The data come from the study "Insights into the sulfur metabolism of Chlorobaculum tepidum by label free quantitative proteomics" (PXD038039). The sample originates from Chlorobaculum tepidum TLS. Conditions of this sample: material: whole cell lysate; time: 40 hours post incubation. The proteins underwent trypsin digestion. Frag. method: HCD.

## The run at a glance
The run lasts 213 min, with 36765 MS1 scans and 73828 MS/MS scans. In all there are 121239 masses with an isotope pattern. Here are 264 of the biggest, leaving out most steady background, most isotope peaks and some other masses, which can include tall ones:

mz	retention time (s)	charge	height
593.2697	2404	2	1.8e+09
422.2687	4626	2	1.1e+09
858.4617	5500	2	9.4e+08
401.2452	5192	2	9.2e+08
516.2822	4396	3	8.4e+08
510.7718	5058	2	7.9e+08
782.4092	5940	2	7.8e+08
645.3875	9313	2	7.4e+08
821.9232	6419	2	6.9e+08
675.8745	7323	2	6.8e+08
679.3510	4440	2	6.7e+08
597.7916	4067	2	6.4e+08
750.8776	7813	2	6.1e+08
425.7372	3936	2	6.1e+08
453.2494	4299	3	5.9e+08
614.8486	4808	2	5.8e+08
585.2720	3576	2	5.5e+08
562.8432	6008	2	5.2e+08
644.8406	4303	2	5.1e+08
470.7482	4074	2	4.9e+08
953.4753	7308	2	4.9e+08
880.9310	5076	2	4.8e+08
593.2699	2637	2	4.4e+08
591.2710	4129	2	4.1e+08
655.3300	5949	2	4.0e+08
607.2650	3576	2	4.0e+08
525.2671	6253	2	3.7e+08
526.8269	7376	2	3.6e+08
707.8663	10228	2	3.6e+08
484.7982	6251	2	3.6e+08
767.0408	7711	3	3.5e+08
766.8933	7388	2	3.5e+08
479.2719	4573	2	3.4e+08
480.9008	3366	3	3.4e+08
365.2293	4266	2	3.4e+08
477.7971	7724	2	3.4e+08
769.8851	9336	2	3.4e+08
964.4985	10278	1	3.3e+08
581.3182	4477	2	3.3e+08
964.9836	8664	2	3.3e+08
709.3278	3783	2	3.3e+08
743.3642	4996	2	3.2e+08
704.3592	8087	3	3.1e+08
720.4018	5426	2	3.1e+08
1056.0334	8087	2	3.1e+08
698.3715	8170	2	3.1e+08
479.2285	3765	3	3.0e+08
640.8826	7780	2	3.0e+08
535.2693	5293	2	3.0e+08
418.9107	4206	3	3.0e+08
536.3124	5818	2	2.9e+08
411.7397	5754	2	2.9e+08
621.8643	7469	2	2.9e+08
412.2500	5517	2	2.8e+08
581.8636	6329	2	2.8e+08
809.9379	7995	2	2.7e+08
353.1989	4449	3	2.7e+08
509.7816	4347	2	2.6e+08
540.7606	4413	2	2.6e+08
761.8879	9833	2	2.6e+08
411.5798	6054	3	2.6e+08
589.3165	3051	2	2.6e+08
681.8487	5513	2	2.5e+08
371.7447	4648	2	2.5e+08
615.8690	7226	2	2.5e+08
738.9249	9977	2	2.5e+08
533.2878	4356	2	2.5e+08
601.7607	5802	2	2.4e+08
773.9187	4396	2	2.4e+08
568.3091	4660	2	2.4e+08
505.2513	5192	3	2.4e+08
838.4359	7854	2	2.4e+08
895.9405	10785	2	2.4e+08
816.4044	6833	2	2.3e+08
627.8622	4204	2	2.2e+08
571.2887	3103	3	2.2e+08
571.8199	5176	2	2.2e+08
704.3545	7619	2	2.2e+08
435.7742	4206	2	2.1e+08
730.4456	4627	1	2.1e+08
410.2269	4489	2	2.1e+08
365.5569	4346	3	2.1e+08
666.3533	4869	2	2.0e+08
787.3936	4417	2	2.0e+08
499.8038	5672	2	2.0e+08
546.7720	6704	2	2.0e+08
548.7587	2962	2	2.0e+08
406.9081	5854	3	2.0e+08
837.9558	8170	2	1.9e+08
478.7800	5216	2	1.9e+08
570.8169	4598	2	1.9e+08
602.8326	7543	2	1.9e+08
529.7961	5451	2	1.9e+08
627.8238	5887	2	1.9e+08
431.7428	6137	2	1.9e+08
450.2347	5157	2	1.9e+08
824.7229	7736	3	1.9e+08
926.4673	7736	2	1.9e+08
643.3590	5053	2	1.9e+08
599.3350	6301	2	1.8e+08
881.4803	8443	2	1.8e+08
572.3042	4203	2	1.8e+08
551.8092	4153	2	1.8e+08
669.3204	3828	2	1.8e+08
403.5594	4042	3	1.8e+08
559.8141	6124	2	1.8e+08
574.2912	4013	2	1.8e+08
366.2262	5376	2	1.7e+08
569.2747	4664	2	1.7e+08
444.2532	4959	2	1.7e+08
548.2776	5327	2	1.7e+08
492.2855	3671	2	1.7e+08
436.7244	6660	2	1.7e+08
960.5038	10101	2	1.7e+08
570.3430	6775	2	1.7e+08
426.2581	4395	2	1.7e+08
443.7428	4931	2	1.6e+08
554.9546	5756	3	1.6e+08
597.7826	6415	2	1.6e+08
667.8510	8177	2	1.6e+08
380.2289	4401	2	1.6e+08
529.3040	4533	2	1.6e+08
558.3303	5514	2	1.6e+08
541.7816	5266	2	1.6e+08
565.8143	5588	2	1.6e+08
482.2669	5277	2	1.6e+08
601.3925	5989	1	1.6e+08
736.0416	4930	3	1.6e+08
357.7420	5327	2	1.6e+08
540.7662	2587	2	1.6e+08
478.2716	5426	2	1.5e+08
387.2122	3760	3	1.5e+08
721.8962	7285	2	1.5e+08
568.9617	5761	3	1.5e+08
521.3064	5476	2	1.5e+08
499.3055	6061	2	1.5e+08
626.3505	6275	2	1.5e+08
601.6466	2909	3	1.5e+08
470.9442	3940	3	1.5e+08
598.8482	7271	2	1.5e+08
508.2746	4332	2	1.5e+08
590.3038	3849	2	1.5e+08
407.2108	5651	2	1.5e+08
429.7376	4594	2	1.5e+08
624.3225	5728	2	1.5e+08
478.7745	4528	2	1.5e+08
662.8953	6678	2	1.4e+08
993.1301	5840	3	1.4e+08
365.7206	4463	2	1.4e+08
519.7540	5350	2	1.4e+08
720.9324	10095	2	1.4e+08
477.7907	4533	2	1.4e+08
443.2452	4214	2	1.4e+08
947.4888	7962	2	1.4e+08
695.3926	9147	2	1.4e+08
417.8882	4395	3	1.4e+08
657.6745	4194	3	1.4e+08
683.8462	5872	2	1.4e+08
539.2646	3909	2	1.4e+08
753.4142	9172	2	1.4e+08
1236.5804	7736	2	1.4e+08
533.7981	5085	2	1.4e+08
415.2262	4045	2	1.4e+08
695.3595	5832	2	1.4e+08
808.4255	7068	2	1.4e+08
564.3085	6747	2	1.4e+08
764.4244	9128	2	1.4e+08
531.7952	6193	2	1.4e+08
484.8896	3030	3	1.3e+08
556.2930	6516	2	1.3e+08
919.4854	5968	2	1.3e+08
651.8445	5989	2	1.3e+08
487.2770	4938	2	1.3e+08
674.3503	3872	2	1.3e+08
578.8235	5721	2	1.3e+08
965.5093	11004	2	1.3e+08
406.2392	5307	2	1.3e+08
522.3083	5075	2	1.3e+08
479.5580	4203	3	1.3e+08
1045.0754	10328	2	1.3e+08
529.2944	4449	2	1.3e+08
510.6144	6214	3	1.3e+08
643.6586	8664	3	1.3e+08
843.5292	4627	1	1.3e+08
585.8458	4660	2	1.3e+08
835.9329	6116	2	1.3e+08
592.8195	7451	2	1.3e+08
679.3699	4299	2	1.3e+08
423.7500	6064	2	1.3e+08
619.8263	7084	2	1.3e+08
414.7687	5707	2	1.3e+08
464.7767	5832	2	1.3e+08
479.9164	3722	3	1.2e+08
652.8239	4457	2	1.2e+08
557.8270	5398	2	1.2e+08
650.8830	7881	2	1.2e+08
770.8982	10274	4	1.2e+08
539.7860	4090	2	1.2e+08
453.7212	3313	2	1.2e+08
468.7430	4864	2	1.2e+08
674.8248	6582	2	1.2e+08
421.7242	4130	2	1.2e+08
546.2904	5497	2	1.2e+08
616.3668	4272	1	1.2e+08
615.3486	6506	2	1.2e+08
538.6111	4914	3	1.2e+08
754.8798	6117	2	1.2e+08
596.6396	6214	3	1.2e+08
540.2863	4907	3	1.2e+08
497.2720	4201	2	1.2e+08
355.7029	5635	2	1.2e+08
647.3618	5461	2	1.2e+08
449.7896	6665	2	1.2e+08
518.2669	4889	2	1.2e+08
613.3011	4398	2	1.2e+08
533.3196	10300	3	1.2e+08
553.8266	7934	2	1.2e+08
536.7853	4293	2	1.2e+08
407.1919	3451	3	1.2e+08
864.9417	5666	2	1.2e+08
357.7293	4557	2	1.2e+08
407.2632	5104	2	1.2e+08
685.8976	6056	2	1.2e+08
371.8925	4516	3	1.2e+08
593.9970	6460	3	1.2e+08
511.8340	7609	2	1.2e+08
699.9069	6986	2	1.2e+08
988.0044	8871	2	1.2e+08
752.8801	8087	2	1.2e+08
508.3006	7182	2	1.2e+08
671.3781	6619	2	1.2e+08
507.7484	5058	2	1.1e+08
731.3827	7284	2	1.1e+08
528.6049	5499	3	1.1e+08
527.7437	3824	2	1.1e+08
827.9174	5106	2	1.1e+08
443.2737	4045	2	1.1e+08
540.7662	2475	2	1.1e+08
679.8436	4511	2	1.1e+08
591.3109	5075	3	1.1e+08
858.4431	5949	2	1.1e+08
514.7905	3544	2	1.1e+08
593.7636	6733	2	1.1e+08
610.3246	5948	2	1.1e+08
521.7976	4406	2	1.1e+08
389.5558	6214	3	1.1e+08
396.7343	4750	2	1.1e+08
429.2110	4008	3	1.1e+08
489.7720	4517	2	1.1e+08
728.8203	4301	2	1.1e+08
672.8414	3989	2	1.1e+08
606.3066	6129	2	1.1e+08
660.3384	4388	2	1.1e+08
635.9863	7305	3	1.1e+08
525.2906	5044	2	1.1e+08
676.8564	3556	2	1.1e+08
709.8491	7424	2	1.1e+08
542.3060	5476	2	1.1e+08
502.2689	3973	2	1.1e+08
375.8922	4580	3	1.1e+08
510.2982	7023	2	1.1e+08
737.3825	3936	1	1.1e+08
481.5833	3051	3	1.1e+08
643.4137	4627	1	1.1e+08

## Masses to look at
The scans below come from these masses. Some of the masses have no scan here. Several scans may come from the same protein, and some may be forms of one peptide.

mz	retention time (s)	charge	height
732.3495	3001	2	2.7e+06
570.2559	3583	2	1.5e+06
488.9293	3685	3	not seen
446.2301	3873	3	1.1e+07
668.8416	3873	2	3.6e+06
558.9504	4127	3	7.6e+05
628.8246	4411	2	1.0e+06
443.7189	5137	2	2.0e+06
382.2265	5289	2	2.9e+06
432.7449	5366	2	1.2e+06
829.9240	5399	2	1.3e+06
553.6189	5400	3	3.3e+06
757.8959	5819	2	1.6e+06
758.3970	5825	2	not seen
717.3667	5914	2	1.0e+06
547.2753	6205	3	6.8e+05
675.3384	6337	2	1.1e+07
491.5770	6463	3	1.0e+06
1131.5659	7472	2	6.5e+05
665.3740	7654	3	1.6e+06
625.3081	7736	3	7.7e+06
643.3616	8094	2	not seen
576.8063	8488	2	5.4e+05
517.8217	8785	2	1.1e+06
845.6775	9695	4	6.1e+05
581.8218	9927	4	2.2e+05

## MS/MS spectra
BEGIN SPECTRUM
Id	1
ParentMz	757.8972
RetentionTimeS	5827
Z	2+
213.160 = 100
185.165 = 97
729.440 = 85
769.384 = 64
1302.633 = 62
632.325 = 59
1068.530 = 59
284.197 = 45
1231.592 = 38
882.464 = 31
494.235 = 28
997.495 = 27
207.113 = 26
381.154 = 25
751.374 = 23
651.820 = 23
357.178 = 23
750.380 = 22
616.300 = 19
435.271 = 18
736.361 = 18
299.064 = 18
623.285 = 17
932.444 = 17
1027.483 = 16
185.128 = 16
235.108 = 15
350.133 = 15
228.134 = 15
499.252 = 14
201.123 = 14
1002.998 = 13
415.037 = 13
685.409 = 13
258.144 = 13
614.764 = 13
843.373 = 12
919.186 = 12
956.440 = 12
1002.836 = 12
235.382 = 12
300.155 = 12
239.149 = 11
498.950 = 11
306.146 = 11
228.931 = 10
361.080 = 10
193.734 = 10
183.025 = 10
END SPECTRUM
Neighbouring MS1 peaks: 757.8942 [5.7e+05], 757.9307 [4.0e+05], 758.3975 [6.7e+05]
Peaks accounted for: y(6) 632.325 | y(7) +H 769.384 | y(8) +L 882.464 | y(9) +D 997.495 | y(9)++ 499.252 | y(10) +A 1068.530 | y(11) +Y 1231.592 | y(11)++ 616.300 | y(12) +A 1302.633 | y(12)++ 651.820 | b(2) +VL 213.160 | b(3) +A 284.197 | y(2)-H2O 258.144 | y(7)-H2O 751.374 | a(2) 185.165 | LA internal 185.128 | AY-CO internal 207.113 | AY internal 235.108 | ADL internal 300.155 | AYA internal 306.146 | YAD internal 350.133 | GADL internal 357.178 | HGAD internal 381.154
Shortlist: {"VLAYADLHGADLEK": 0.99}

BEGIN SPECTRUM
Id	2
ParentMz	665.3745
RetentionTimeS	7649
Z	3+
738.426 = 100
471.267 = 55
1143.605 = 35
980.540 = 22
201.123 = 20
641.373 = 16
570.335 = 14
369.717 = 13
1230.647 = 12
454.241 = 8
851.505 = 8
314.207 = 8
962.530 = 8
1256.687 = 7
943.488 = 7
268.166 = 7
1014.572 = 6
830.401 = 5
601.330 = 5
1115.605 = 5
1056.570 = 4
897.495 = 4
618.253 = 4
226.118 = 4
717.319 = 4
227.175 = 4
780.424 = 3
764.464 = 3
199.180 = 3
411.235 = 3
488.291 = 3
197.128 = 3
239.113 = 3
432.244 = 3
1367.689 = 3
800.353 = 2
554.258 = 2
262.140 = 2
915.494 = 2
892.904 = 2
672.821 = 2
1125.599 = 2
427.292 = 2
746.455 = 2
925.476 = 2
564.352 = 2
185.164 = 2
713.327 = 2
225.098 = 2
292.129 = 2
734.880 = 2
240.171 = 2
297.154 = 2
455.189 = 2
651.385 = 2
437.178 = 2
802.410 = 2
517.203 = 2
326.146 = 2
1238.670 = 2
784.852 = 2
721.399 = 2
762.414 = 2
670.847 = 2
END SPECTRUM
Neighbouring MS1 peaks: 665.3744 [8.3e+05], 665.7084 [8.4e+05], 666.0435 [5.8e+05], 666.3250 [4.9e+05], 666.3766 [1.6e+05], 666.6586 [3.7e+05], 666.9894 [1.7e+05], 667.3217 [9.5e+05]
Peaks accounted for: y(4) 471.267 | y(5) +V 570.335 | y(6) +A 641.373 | y(7) +P 738.426 | y(7)++ 369.717 | y(9) +YL 1014.572 | y(11) +SE 1230.647 | y(13)++ +TH 734.880 | y(16)++ +LIV 897.495 | b(2) +TV 201.123 | b(3) +L 314.207 | b(4) +I 427.292 | b(7) +VTH 764.464 | b(8) +S 851.505 | b(9) +E 980.540 | b(10) +Y 1143.605 | b(11) +L 1256.687 | y(4)-NH3 454.241 | y(7)-NH3 721.399 | b(7)-H2O 746.455 | b(9)-H2O 962.530 | b(10)-H2O 1125.599 | b(11)-H2O 1238.670 | a(10) 1115.605 | VP internal 197.128 | LI-CO internal 199.180 | HS internal 225.098 | PQ internal 226.118 | LI internal 227.175 | TH internal 239.113 | PAV internal 268.166 | PQA internal 297.154 | THS internal 326.146 | THSE internal 455.189 | HSEY internal 517.203
Shortlist: {"TVLIVTHSEYLPAVPQAR": 0.99}

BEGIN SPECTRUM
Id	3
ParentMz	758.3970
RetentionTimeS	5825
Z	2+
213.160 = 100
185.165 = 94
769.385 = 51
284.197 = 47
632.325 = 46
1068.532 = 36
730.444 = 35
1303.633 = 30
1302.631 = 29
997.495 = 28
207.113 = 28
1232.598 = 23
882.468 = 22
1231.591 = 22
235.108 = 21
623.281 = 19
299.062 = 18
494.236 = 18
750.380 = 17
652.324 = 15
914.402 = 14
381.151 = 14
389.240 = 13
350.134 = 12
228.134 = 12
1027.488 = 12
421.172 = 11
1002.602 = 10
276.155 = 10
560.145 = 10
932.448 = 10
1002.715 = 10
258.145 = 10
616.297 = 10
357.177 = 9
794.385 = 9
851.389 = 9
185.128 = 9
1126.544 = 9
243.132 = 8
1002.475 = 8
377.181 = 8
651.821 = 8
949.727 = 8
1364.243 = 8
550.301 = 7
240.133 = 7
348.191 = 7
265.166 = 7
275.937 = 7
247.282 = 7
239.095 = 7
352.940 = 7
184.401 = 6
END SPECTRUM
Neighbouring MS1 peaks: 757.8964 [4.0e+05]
Peaks accounted for: y(2) +EK 276.155 | y(3) +L 389.240 | y(6) +GAD 632.325 | y(7) +H 769.385 | y(8) +L 882.468 | y(9) +D 997.495 | y(10) +A 1068.532 | y(11) +Y 1231.591 | y(11)++ 616.297 | y(12) +A 1302.631 | y(12)++ 651.821 | b(2) +VL 213.160 | b(3) +A 284.197 | b(11) 1126.544 | y(2)-H2O 258.145 | a(2) 185.165 | LA internal 185.128 | AY-CO internal 207.113 | AY internal 235.108 | LE internal 243.132 | LAY internal 348.191 | YAD internal 350.134 | GADL internal 357.177 | HGAD internal 381.151 | AYAD internal 421.172 | y(12)++ isotope 652.324 | y(11) isotope 1232.598 | y(12) isotope 1303.633
Shortlist: {"VLAYADLHGADLEK via the M+1 peak": 0.99}

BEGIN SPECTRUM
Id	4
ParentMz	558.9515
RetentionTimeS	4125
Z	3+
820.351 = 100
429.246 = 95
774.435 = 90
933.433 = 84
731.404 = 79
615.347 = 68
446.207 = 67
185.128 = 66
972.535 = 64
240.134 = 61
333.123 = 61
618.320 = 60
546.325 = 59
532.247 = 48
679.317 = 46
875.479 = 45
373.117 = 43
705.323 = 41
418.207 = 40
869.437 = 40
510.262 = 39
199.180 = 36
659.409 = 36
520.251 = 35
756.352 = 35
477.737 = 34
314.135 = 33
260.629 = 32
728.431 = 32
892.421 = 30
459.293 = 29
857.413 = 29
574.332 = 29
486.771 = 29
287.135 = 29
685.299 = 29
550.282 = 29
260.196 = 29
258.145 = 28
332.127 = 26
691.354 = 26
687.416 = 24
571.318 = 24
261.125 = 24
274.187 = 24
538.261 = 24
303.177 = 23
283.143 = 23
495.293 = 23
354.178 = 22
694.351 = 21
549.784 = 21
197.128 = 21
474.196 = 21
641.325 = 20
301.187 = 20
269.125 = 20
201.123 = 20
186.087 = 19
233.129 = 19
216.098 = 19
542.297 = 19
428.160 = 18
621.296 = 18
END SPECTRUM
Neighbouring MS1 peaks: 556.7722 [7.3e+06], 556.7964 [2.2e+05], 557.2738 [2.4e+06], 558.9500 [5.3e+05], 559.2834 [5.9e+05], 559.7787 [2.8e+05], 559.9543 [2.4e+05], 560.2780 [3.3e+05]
Peaks accounted for: y(2) +LK 260.196 | y(5) +GAA 459.293 | y(6) +S 546.325 | y(7) +L 659.409 | y(8) +D 774.435 | y(9) +T 875.479 | y(10) +P 972.535 | y(10)++ 486.771 | b(2) +EK 258.145 | b(2)-H2O 240.134 | b(3)-H2O 354.178 | b(5)-H2O 538.261 | b(6)-H2O 685.299 | b(15)-NH3++ 756.352 | SGA internal 216.098 | SGAA internal 287.135 | PTD internal 314.135 | PSM(+15.99) internal 332.127
Shortlist: {"EKNPSM(+15.99)PTDLSGAALK": 0.99}

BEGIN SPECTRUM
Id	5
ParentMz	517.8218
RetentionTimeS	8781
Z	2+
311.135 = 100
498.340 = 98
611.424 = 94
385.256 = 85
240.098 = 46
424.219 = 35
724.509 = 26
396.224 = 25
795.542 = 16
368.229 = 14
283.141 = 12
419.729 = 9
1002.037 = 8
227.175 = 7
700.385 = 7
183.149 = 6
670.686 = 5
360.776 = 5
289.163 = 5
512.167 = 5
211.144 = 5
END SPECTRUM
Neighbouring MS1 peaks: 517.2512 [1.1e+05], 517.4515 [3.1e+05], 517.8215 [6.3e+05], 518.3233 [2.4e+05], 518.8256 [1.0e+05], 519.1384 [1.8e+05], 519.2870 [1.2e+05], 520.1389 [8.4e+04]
Peaks accounted for: none
Shortlist: unknown

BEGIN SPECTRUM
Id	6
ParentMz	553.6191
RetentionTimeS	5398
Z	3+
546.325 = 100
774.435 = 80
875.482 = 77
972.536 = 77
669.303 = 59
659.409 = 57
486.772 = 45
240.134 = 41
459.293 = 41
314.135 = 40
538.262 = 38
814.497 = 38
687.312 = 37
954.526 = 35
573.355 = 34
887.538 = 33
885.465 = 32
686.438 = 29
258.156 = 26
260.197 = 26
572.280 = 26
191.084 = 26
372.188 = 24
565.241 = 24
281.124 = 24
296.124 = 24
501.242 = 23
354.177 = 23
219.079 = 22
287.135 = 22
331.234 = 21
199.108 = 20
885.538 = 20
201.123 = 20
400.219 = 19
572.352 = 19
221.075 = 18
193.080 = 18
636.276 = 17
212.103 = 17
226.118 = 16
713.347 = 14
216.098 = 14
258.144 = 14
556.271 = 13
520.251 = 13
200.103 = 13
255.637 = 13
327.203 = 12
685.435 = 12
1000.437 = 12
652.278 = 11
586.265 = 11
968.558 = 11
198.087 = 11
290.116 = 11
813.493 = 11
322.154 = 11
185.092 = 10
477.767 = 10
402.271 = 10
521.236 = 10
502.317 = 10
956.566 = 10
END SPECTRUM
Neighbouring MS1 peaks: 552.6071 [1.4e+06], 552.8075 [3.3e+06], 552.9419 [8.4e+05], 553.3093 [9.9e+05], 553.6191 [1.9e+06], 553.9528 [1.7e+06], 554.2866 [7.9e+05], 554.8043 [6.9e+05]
Relative to scan 4, the neutral mass is about 16.00 Da lighter. The peaks in common include that scan's y(2), y(5), y(6), y(7), y(8), y(9), y(10) and y(10)++.
Peaks accounted for: y(2) +LK 260.197 | y(3) +A 331.234 | y(4) +A 402.271 | y(5) +G 459.293 | y(6) +S 546.325 | y(7) +L 659.409 | y(8) +D 774.435 | y(9) +T 875.482 | y(10) +P 972.536 | y(10)++ 486.772 | b(2) +EK 258.144 | b(3) +N 372.188 | b(5) +PS 556.271 | b(6) +M 687.312 | b(9) +PTD 1000.437 | y(10)-H2O 954.526 | y(10)-H2O++ 477.767 | b(2)-H2O 240.134 | b(3)-H2O 354.177 | b(4)-H2O++ 226.118 | b(5)-H2O 538.262 | b(6)-H2O 669.303 | PS internal 185.092 | SM-CO internal 191.084 | SGA-H2O internal 198.087 | PT internal 199.108 | GAA internal 200.103 | LS internal 201.123 | NP internal 212.103 | SGA internal 216.098 | SM internal 219.079 | SGAA internal 287.135 | PTD-H2O internal 296.124 | PTD internal 314.135
Shortlist: {"EKNPSMPTDLSGAALK": 0.99}

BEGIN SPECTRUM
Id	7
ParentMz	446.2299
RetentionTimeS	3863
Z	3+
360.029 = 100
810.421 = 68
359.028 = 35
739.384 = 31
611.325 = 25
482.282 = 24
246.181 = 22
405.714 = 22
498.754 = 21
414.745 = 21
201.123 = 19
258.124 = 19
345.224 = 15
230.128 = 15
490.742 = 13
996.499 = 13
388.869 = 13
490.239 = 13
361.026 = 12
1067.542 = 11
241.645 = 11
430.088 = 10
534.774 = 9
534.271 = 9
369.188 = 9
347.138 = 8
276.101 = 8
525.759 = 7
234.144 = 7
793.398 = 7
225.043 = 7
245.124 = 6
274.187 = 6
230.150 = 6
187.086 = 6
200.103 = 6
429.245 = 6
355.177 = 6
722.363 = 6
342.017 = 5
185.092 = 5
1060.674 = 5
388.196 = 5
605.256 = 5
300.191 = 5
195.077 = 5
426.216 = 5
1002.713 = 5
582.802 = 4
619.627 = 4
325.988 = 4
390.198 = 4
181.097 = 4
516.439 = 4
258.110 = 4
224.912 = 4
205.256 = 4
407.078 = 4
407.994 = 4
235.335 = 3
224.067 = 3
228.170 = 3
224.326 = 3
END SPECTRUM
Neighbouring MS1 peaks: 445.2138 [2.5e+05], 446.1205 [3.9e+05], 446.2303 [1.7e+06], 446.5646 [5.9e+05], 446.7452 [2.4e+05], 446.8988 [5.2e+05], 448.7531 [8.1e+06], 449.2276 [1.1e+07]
Peaks accounted for: y(2) +VR 274.187 | y(3) +A 345.224 | y(4) +H 482.282 | y(4)++ 241.645 | y(5) +E 611.325 | y(6) +Q 739.384 | y(7) +A 810.421 | y(7)++ 405.714 | y(8) +W 996.499 | y(8)++ 498.754 | y(9) +A 1067.542 | y(9)++ 534.271 | y(10)++ +P 582.802 | y(10)+++ 388.869 | y(6)-NH3 722.363 | y(7)-NH3 793.398 | y(8)-NH3++ 490.239 | y(9)-NH3++ 525.759 | PAW internal 355.177 | PAWA internal 426.216 | y(8)-NH3++ isotope 490.742 | y(9)++ isotope 534.774
Shortlist: {"ATPAWAQEHAVR": 0.99}

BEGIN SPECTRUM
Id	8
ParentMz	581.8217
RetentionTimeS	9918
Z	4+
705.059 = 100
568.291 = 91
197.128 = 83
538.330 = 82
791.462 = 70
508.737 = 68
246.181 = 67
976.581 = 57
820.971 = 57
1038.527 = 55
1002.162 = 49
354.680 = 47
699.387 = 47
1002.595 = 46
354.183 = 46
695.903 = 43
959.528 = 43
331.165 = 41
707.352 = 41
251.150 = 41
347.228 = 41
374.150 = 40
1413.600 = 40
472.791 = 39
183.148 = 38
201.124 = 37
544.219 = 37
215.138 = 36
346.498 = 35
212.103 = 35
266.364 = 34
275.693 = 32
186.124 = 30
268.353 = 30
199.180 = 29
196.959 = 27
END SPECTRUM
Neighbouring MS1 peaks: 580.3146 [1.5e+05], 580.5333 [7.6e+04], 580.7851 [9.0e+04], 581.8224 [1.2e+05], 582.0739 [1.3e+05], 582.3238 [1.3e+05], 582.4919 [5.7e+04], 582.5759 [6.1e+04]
Peaks accounted for: y(2) +VK 246.181 | y(7) 791.462 | y(9) +GK 976.581 | y(10)++ +V 538.330 | y(13)++ +SLD 695.903 | y(15)++ +HL 820.971 | y(19)+++ 705.059 | b(3) +GGP 212.103 | PPVFEH internal 707.352
Shortlist: {"GGPPVFEHLSLDVGKGEFLVVK": 0.90}

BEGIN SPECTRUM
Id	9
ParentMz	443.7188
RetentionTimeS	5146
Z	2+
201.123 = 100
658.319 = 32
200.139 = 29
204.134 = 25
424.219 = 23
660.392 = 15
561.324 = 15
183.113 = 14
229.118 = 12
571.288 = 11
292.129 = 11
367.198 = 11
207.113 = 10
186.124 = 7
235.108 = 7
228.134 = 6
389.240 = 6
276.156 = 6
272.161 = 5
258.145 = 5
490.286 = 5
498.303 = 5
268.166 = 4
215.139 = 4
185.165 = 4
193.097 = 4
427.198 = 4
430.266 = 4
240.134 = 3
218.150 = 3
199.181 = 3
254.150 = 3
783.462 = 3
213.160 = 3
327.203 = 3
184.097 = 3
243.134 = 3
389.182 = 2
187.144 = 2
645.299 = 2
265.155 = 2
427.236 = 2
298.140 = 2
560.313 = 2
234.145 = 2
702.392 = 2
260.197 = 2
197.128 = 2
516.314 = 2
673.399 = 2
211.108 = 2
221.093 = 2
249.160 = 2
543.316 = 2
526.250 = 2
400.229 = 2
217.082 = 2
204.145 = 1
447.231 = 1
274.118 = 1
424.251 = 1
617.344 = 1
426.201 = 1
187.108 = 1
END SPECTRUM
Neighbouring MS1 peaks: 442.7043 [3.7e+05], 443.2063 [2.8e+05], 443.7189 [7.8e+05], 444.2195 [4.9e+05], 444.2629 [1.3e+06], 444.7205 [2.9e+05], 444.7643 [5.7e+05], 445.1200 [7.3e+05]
Peaks accounted for: y(2) +GK 204.134 | y(3) +Y 367.198 | y(4) +G 424.219 | y(5) +F 571.288 | y(6) +S 658.319 | b(2) +DL 229.118 | y(2)-H2O 186.124 | y(2)-NH3 187.108 | b(2)-H2O 211.108 | b(3)-H2O 298.140 | a(2) 201.123 | GY-CO internal 193.097 | SF-CO internal 207.113 | GY internal 221.093 | SF internal 235.108 | SFG-H2O internal 274.118 | SFG internal 292.129
Shortlist: {"DLSFGYGK": 0.99}
Looks chimeric with: NLVATLEK/2 at m/z 444.26, with b(2) 228.134 | y(2) 276.156 | b(3) 327.203 | y(3) 389.240 | y(4) 490.286 | y(5) 561.324 | y(6) 660.392

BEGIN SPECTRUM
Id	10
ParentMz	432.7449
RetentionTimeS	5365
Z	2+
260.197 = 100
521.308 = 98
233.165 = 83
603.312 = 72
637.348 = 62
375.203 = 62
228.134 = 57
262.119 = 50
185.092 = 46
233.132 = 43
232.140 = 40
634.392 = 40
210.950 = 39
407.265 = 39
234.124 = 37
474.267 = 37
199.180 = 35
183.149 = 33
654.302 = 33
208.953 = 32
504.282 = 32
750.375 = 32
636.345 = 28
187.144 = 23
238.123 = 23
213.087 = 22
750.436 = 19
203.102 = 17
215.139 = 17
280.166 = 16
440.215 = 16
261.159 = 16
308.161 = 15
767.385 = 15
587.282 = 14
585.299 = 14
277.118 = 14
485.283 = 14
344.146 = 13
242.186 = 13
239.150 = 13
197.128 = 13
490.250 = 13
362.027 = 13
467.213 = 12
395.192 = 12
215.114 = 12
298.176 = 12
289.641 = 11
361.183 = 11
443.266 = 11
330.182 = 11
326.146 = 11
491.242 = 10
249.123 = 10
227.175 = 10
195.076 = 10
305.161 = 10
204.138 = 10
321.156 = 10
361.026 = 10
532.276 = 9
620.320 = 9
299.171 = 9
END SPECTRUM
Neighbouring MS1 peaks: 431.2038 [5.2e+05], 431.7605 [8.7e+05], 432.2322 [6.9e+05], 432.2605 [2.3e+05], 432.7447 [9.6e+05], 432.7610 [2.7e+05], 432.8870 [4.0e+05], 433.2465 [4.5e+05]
Peaks accounted for: y(2) +IK 260.197 | y(3) +F 407.265 | y(4) +N 521.308 | y(4)++ 261.159 | y(5) +I 634.392 | y(2)-H2O 242.186 | y(4)-NH3 504.282 | b(2)-H2O 213.087 | b(4)-H2O 440.215 | b(5)-H2O 587.282 | a(2) 203.102 | INF internal 375.203
Shortlist: {"ETINFIK": 0.95}
Looks chimeric with: LFEIEGR/2 at m/z 432.23, with y(2) 232.140 | y(3) 361.183 | y(4) 474.267 | y(5) 603.312 | y(6) 750.375

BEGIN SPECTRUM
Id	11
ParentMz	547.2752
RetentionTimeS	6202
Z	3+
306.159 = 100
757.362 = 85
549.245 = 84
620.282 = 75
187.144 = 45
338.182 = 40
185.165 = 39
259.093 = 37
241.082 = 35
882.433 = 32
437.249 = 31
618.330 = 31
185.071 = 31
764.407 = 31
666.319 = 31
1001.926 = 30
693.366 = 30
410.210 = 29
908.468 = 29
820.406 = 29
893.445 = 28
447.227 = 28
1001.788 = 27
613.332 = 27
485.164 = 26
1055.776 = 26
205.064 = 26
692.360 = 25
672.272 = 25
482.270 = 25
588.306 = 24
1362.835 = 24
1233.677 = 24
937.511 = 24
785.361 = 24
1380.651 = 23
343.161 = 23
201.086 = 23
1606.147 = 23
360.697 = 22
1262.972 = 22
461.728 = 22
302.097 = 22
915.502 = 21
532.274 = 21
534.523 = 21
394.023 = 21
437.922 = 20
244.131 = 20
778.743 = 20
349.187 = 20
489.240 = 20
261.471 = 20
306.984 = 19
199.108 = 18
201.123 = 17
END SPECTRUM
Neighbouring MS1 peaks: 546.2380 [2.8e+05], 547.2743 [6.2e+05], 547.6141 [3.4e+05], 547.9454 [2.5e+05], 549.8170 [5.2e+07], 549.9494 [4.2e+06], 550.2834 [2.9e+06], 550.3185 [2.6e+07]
Peaks accounted for: y(2) +MR 306.159 | y(5) +GAD 549.245 | y(6) +A 620.282 | b(7) 820.406 | b(4)-NH3++ 244.131
Shortlist: {"KIDFSQTSLAGADMR": 0.90}

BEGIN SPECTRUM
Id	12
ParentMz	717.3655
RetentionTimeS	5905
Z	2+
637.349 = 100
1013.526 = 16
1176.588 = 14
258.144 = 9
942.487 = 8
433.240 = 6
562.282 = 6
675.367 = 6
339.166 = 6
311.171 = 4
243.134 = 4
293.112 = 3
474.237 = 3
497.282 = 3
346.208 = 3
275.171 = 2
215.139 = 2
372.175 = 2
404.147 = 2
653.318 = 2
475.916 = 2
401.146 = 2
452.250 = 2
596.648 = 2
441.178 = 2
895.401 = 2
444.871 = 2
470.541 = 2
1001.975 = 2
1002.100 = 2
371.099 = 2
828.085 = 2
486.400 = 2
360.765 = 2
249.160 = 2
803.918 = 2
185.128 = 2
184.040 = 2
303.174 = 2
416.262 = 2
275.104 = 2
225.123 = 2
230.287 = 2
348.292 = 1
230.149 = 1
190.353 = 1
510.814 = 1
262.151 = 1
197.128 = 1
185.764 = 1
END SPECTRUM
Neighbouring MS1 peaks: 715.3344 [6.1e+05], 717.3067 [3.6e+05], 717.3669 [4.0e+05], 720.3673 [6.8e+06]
Peaks accounted for: none
Shortlist: no reliable match

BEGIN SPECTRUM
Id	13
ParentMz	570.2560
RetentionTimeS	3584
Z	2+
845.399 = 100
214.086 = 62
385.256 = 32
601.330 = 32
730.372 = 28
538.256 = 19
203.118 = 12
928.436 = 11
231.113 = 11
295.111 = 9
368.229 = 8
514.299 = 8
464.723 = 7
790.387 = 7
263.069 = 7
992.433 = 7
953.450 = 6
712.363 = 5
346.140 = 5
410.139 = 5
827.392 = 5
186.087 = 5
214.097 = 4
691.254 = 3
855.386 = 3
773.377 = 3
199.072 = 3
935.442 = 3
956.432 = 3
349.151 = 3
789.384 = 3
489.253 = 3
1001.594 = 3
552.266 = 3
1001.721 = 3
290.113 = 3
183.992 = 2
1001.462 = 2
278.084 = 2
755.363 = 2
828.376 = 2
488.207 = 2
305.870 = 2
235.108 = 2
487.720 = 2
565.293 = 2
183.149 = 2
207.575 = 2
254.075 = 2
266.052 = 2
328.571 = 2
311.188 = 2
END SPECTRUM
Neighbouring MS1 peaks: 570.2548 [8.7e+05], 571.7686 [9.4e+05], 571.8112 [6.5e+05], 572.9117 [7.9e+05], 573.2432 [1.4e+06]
Peaks accounted for: y(3) +PLR 385.256 | y(4) +E 514.299 | y(5) +S 601.330 | y(6) +E 730.372 | y(7) +D 845.399 | y(8) +M(+15.99) 992.433 | b(2) +FM(+15.99) 295.111 | b(3) +D 410.139 | y(3)-NH3 368.229 | y(6)-H2O 712.363 | y(7)-H2O 827.392 | y(7)-NH3 828.376 | y(8)-CH4SO 928.436 | y(8)-H2O++ 487.720 | y(8)-NH3++ 488.207 | b(2)-CH4SO 231.113 | b(3)-CH4SO 346.140 | b(6)-CH4SO 691.254 | prec-CH4SO++ 538.256 | M(+15.99)D internal 263.069
Shortlist: {"FM(+15.99)DESEPLR": 0.99}

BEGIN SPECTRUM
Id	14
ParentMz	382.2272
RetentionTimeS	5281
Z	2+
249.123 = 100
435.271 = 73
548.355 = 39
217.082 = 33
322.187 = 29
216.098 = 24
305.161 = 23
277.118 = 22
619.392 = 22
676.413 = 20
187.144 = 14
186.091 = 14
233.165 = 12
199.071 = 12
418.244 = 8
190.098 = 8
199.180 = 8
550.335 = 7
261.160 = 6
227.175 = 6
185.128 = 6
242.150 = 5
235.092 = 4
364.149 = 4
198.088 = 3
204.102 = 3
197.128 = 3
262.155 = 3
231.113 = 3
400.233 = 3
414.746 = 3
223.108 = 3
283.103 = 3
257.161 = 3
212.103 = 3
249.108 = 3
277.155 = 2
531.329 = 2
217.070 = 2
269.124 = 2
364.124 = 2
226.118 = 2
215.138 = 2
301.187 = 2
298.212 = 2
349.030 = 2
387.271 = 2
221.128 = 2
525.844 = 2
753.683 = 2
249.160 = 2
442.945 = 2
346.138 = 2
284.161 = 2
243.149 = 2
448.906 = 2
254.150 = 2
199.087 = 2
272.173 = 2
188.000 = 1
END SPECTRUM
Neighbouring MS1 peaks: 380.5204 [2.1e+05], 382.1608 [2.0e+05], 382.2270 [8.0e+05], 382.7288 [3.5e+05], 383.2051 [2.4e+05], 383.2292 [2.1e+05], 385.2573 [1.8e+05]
Peaks accounted for: y(2) +FR 322.187 | y(3) +L 435.271 | y(4) +I 548.355 | y(5) +A 619.392 | y(6) +G 676.413 | b(3) +SGA 216.098 | y(2)-NH3 305.161 | y(3)-NH3 418.244 | y(4)-NH3 531.329 | b(3)-H2O 198.088 | AI internal 185.128 | IL-CO internal 199.180 | IL internal 227.175 | LF-CO internal 233.165 | GAI internal 242.150 | LF internal 261.160 | AIL internal 298.212
Shortlist: {"SGAILFR": 0.99}

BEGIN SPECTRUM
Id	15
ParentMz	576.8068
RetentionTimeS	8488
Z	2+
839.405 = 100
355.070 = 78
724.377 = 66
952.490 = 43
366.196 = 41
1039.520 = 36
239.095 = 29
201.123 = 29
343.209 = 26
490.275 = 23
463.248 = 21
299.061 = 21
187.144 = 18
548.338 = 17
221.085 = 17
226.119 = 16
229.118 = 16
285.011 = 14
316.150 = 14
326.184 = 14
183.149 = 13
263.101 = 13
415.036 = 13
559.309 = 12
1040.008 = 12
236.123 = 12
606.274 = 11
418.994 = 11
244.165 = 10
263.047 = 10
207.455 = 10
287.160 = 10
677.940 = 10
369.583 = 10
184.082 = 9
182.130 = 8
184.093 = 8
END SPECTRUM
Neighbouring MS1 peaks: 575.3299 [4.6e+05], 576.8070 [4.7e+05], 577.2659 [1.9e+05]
Peaks accounted for: y(3) +PAR 343.209 | y(4) +F 490.275 | y(6) +FS 724.377 | y(7) +D 839.405 | y(8) +I 952.490 | y(9) +S 1039.520 | b(2) +LS 201.123 | y(3)-NH3 326.184 | ID internal 229.118 | DF internal 263.101 | SID internal 316.150
Shortlist: {"LSIDFSFPAR": 0.99}

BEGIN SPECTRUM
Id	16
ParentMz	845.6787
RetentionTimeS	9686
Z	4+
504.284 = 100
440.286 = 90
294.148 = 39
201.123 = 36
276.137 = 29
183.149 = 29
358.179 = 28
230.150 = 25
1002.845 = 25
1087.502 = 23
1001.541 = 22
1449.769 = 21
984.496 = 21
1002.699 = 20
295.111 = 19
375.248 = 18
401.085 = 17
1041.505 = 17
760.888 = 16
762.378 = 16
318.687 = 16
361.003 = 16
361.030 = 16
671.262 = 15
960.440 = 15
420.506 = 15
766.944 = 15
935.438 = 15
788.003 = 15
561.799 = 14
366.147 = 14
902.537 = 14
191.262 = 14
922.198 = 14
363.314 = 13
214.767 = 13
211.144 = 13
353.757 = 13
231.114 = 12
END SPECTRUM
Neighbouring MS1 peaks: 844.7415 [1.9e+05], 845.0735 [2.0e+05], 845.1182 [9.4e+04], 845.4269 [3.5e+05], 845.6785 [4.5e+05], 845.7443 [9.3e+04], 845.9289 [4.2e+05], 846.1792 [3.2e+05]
Peaks accounted for: none
Shortlist: no peptide assigned

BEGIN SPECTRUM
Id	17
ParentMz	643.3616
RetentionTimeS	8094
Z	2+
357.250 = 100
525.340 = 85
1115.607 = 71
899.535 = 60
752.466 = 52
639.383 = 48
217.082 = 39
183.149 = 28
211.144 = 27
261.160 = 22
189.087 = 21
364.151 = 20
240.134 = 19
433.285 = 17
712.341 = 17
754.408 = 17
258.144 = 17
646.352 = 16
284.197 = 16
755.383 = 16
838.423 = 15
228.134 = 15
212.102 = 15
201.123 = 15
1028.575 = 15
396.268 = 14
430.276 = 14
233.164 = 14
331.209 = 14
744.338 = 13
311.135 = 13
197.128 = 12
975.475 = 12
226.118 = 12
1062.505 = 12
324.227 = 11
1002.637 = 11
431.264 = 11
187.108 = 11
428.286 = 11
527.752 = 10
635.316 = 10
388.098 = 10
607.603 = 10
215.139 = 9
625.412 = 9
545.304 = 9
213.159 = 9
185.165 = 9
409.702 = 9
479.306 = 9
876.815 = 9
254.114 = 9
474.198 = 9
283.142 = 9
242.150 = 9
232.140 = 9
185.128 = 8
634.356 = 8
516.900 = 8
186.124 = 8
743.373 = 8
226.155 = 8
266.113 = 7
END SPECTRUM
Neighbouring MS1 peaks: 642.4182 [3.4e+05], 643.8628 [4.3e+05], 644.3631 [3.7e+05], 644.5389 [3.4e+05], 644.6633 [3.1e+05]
Peaks accounted for: y(3) +PLK 357.250 | y(4) +A 428.286 | y(5) +P 525.340 | y(6) +N 639.383 | y(7) +L 752.466 | y(8) +F 899.535 | y(9) +E 1028.575 | y(10) +S 1115.607 | b(3) +GIS 258.144 | b(3)-H2O 240.134 | b(7)-H2O 743.373 | prec-H2O++ 634.356 | PL-CO internal 183.149 | SE-CO internal 189.087 | IS internal 201.123 | PL internal 211.144 | NP internal 212.102 | SE internal 217.082 | LN internal 228.134 | FL-CO internal 233.164 | FL internal 261.160 | NPA internal 283.142 | SEF internal 364.151
Shortlist: {"GISEFLNPAPLK": 0.99}
Looks chimeric with: SKPSTM(+15.99)SLVAHNLPNNPPRWPEVTDVVGR/5 at m/z 643.73, with y(2) 232.140 | y(3) 331.209 | y(4) 430.276 | y(5) 545.304 | y(6) 646.352

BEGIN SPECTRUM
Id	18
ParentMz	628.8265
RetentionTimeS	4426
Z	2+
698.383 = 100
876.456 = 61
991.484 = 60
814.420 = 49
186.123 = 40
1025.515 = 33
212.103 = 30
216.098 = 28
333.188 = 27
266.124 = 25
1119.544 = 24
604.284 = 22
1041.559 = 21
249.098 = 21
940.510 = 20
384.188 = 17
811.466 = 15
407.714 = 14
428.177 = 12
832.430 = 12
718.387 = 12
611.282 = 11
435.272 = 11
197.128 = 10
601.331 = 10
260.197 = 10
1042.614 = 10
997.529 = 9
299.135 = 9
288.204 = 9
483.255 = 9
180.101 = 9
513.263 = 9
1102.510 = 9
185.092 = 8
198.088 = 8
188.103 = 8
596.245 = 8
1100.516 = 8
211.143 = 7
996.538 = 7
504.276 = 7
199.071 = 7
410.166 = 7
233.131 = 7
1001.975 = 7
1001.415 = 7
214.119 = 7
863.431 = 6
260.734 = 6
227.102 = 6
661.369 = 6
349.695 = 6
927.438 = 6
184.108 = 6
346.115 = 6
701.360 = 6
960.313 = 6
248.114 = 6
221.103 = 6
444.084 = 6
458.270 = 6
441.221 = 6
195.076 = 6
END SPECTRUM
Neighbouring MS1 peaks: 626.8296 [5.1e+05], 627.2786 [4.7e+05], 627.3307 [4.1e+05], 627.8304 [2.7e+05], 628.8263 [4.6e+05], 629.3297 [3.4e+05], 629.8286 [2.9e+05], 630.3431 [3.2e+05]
Peaks accounted for: y(2) +LR 288.204 | y(4) +SE 504.276 | y(5) +P 601.331 | y(6) +P 698.383 | y(6)++ 349.695 | y(7) +I 811.466 | y(8) +E 940.510 | y(9) +T 1041.559 | b(2) +NT 216.098 | b(2)-H2O 198.088 | b(2)-NH3 199.071 | b(3)-H2O 299.135 | b(4)-H2O 428.177 | a(2) 188.103
Shortlist: {"NTTEIPPSELR": 0.99}

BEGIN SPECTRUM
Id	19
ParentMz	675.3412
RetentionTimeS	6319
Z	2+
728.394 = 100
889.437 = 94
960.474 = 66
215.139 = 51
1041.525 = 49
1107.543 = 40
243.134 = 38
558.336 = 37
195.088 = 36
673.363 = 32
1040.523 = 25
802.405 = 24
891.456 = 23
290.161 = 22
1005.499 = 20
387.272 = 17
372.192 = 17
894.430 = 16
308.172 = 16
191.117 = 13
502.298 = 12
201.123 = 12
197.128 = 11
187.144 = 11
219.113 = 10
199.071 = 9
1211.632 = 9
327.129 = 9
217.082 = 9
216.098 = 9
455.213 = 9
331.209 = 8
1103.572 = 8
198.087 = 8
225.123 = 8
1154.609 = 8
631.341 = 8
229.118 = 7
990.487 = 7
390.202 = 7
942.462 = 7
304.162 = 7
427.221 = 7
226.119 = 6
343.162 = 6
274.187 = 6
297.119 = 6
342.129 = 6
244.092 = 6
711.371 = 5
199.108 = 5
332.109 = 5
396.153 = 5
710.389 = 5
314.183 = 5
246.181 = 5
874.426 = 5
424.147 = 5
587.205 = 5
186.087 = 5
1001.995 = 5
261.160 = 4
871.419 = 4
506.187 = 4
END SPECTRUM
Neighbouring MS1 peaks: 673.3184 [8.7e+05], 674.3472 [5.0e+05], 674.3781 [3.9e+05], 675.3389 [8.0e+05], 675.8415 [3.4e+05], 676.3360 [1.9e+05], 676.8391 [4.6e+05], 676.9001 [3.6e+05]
Peaks accounted for: y(2) +VR 274.187 | y(3) +G 331.209 | y(6) +GGI 558.336 | y(7) +D 673.363 | y(8) +E 802.405 | y(9) +S 889.437 | y(10) +A 960.474 | y(11) +F 1107.543 | b(2) +EL 243.134 | b(3) +F 390.202 | y(3)-NH3 314.183 | y(9)-H2O 871.419 | y(10)-H2O 942.462 | b(2)-H2O 225.123 | b(3)-H2O 372.192 | a(2) 215.139 | FA-CO internal 191.117 | SE-H2O internal 199.071 | SE internal 217.082 | FA internal 219.113 | LF internal 261.160 | SED internal 332.109 | DGGI internal 343.162
Shortlist: {"ELFASEDGGIGVR": 0.99}

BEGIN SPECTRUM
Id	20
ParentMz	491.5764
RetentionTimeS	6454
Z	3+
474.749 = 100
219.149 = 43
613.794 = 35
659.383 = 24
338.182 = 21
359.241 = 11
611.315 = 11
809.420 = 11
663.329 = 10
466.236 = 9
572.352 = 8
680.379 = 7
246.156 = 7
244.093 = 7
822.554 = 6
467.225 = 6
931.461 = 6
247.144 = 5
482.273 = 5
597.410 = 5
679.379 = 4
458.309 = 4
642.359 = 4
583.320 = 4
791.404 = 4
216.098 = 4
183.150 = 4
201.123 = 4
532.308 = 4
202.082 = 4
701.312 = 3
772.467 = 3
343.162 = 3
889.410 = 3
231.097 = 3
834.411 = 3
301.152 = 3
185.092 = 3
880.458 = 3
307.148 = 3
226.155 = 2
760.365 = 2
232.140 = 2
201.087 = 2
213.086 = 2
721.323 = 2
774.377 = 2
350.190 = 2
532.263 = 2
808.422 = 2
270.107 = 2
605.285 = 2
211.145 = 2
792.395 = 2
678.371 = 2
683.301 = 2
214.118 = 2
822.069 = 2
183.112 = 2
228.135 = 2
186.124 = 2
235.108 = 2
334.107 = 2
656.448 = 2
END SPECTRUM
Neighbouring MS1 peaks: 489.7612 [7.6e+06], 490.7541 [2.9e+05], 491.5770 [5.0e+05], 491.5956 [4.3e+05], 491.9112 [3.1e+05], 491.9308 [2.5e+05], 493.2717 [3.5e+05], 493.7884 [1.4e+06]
Peaks accounted for: y(2) +YR 338.182 | y(3) +E 467.225 | y(7)++ 474.749 | y(8)++ +D 532.263 | y(9)++ +Y 613.794 | y(10)++ +V 663.329 | b(2) +FV 247.144 | y(5)-NH3 721.323 | y(6)-NH3 834.411 | y(7)-NH3 931.461 | y(7)-NH3++ 466.236 | y(9)-NH3++ 605.285 | a(2) 219.149 | PL-CO internal 183.150 | DP-CO internal 185.092 | PL internal 211.145 | DP internal 213.086 | DPLR internal 482.273 | PLRDE internal 611.315 | PLRDEY internal 774.377
Shortlist: {"FVYDPLRDEYR": 0.99}

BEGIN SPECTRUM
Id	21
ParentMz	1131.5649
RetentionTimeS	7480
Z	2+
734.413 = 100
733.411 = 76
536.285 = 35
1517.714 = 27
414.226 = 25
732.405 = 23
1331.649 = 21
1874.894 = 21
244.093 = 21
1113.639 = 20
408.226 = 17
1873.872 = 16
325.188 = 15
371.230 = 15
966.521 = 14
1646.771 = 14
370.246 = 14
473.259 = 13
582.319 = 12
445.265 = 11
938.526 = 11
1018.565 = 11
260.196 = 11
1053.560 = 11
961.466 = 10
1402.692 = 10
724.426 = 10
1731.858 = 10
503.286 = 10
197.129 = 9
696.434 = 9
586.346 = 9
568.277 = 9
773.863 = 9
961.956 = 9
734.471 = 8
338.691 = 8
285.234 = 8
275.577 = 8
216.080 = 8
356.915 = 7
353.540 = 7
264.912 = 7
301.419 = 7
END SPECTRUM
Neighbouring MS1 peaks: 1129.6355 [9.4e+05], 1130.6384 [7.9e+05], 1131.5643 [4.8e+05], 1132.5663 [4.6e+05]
Peaks accounted for: y(2) +LK 260.196 | y(4) +DQ 503.286 | b(3) +AWR 414.226 | b(5) +PA 582.319 | b(9) 966.521 | b(10) +S 1053.560 | b(12) +YD 1331.649 | b(13) +A 1402.692 | b(14) +D 1517.714 | b(17) +QLD 1873.872 | y(3)-H2O 370.246 | y(3)-NH3 371.230 | a(9) 938.526
Shortlist: {"AWRPAPSSISYDADQLDQLK via the M+1 peak": 0.99}

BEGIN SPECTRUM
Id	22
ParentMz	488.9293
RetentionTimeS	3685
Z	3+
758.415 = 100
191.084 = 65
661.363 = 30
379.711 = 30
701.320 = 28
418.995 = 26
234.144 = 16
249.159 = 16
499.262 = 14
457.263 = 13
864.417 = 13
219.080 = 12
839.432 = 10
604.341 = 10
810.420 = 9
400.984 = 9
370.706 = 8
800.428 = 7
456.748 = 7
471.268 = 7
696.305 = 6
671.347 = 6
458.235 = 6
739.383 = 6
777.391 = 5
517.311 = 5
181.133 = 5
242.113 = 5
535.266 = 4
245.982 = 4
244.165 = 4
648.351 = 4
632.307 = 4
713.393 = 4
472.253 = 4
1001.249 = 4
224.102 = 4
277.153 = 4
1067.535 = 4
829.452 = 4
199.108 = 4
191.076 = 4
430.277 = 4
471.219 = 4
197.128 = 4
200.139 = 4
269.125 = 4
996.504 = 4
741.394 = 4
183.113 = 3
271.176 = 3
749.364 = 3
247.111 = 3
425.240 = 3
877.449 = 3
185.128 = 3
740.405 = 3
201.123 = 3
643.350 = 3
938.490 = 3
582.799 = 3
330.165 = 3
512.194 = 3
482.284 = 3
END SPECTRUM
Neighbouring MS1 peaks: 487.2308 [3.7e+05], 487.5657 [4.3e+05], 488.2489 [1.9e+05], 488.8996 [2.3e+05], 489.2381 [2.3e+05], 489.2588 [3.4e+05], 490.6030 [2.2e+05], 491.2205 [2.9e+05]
Relative to scan 7, this peptide measures about 128.10 Da heavier. Recurring here: scan 7's y(4), y(6), y(7), y(8), y(9) and y(10)++.
Peaks accounted for: y(4) 482.284 | y(6) +QE 739.383 | y(7) +A 810.420 | y(8) +W 996.504 | y(9) +A 1067.535 | y(10)++ +P 582.799 | b(2) +KA 200.139 | b(2)-NH3 183.113
Shortlist: {"KATPAWAQEHAVR": 0.90}

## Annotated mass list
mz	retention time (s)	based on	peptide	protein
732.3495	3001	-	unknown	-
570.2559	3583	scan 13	FM(+15.99)DESEPLR	Pentapeptide repeat family protein (Q8KDX6)
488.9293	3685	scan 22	KATPAWAQEHAVR	Pentapeptide repeat family protein (Q8KDX6)
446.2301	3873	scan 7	ATPAWAQEHAVR	Pentapeptide repeat family protein (Q8KDX6)
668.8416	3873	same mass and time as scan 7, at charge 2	ATPAWAQEHAVR	Pentapeptide repeat family protein (Q8KDX6)
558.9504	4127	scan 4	EKNPSM(+15.99)PTDLSGAALK	Pentapeptide repeat family protein (Q8KDX6)
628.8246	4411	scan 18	NTTEIPPSELR	ABC transporter, ATP-binding protein (Q8KDF8)
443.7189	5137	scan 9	DLSFGYGK	ABC transporter, ATP-binding protein (Q8KDF8)
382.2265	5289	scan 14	SGAILFR	ABC transporter, ATP-binding protein (Q8KDF8)
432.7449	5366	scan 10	ETINFIK	crtC
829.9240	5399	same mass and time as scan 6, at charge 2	EKNPSMPTDLSGAALK	Pentapeptide repeat family protein (Q8KDX6)
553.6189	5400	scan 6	EKNPSMPTDLSGAALK	Pentapeptide repeat family protein (Q8KDX6)
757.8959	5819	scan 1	VLAYADLHGADLEK	Pentapeptide repeat family protein (Q8KDX6)
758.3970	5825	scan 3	VLAYADLHGADLEK via the M+1 peak	Pentapeptide repeat family protein (Q8KDX6)
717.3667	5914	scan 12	unknown	-
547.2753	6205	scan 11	KIDFSQTSLAGADMR	Pentapeptide repeat family protein (Q8KDX6)
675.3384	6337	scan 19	ELFASEDGGIGVR	crtC
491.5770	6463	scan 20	FVYDPLRDEYR	crtC
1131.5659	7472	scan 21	AWRPAPSSISYDADQLDQLK via the M+1 peak	Pentapeptide repeat family protein (Q8KDX6)
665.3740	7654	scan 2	TVLIVTHSEYLPAVPQAR	ABC transporter, ATP-binding protein (Q8KDF8)
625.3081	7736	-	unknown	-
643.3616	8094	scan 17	GISEFLNPAPLK	crtC
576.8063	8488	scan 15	LSIDFSFPAR	crtC
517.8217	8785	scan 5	unknown	-
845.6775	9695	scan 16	unknown	-
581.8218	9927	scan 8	GGPPVFEHLSLDVGKGEFLVVK	ABC transporter, ATP-binding protein (Q8KDF8)

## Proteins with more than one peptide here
- Scans 1, 3, 4, 6, 7, 11, 13, 21 and 22: 7 peptides of Pentapeptide repeat family protein (CT0918, Q8KDX6). These scans cover residues 3-18, 24-38, 231-250, 279-292 and 361-382 of its 382 residues.
- Scans 2, 8, 9, 14 and 18: 5 peptides of ABC transporter, ATP-binding protein (CT1092, Q8KDF8). These scans cover residues 9-38, 60-66, 69-79 and 193-210 of its 222 residues.
- Scans 10, 15, 17, 19 and 20: 5 peptides of Hydroxyneurosporene dehydrogenase (crtC, Q9F723). These scans cover residues 85-91, 96-108, 114-134 and 328-339 of its 382 residues.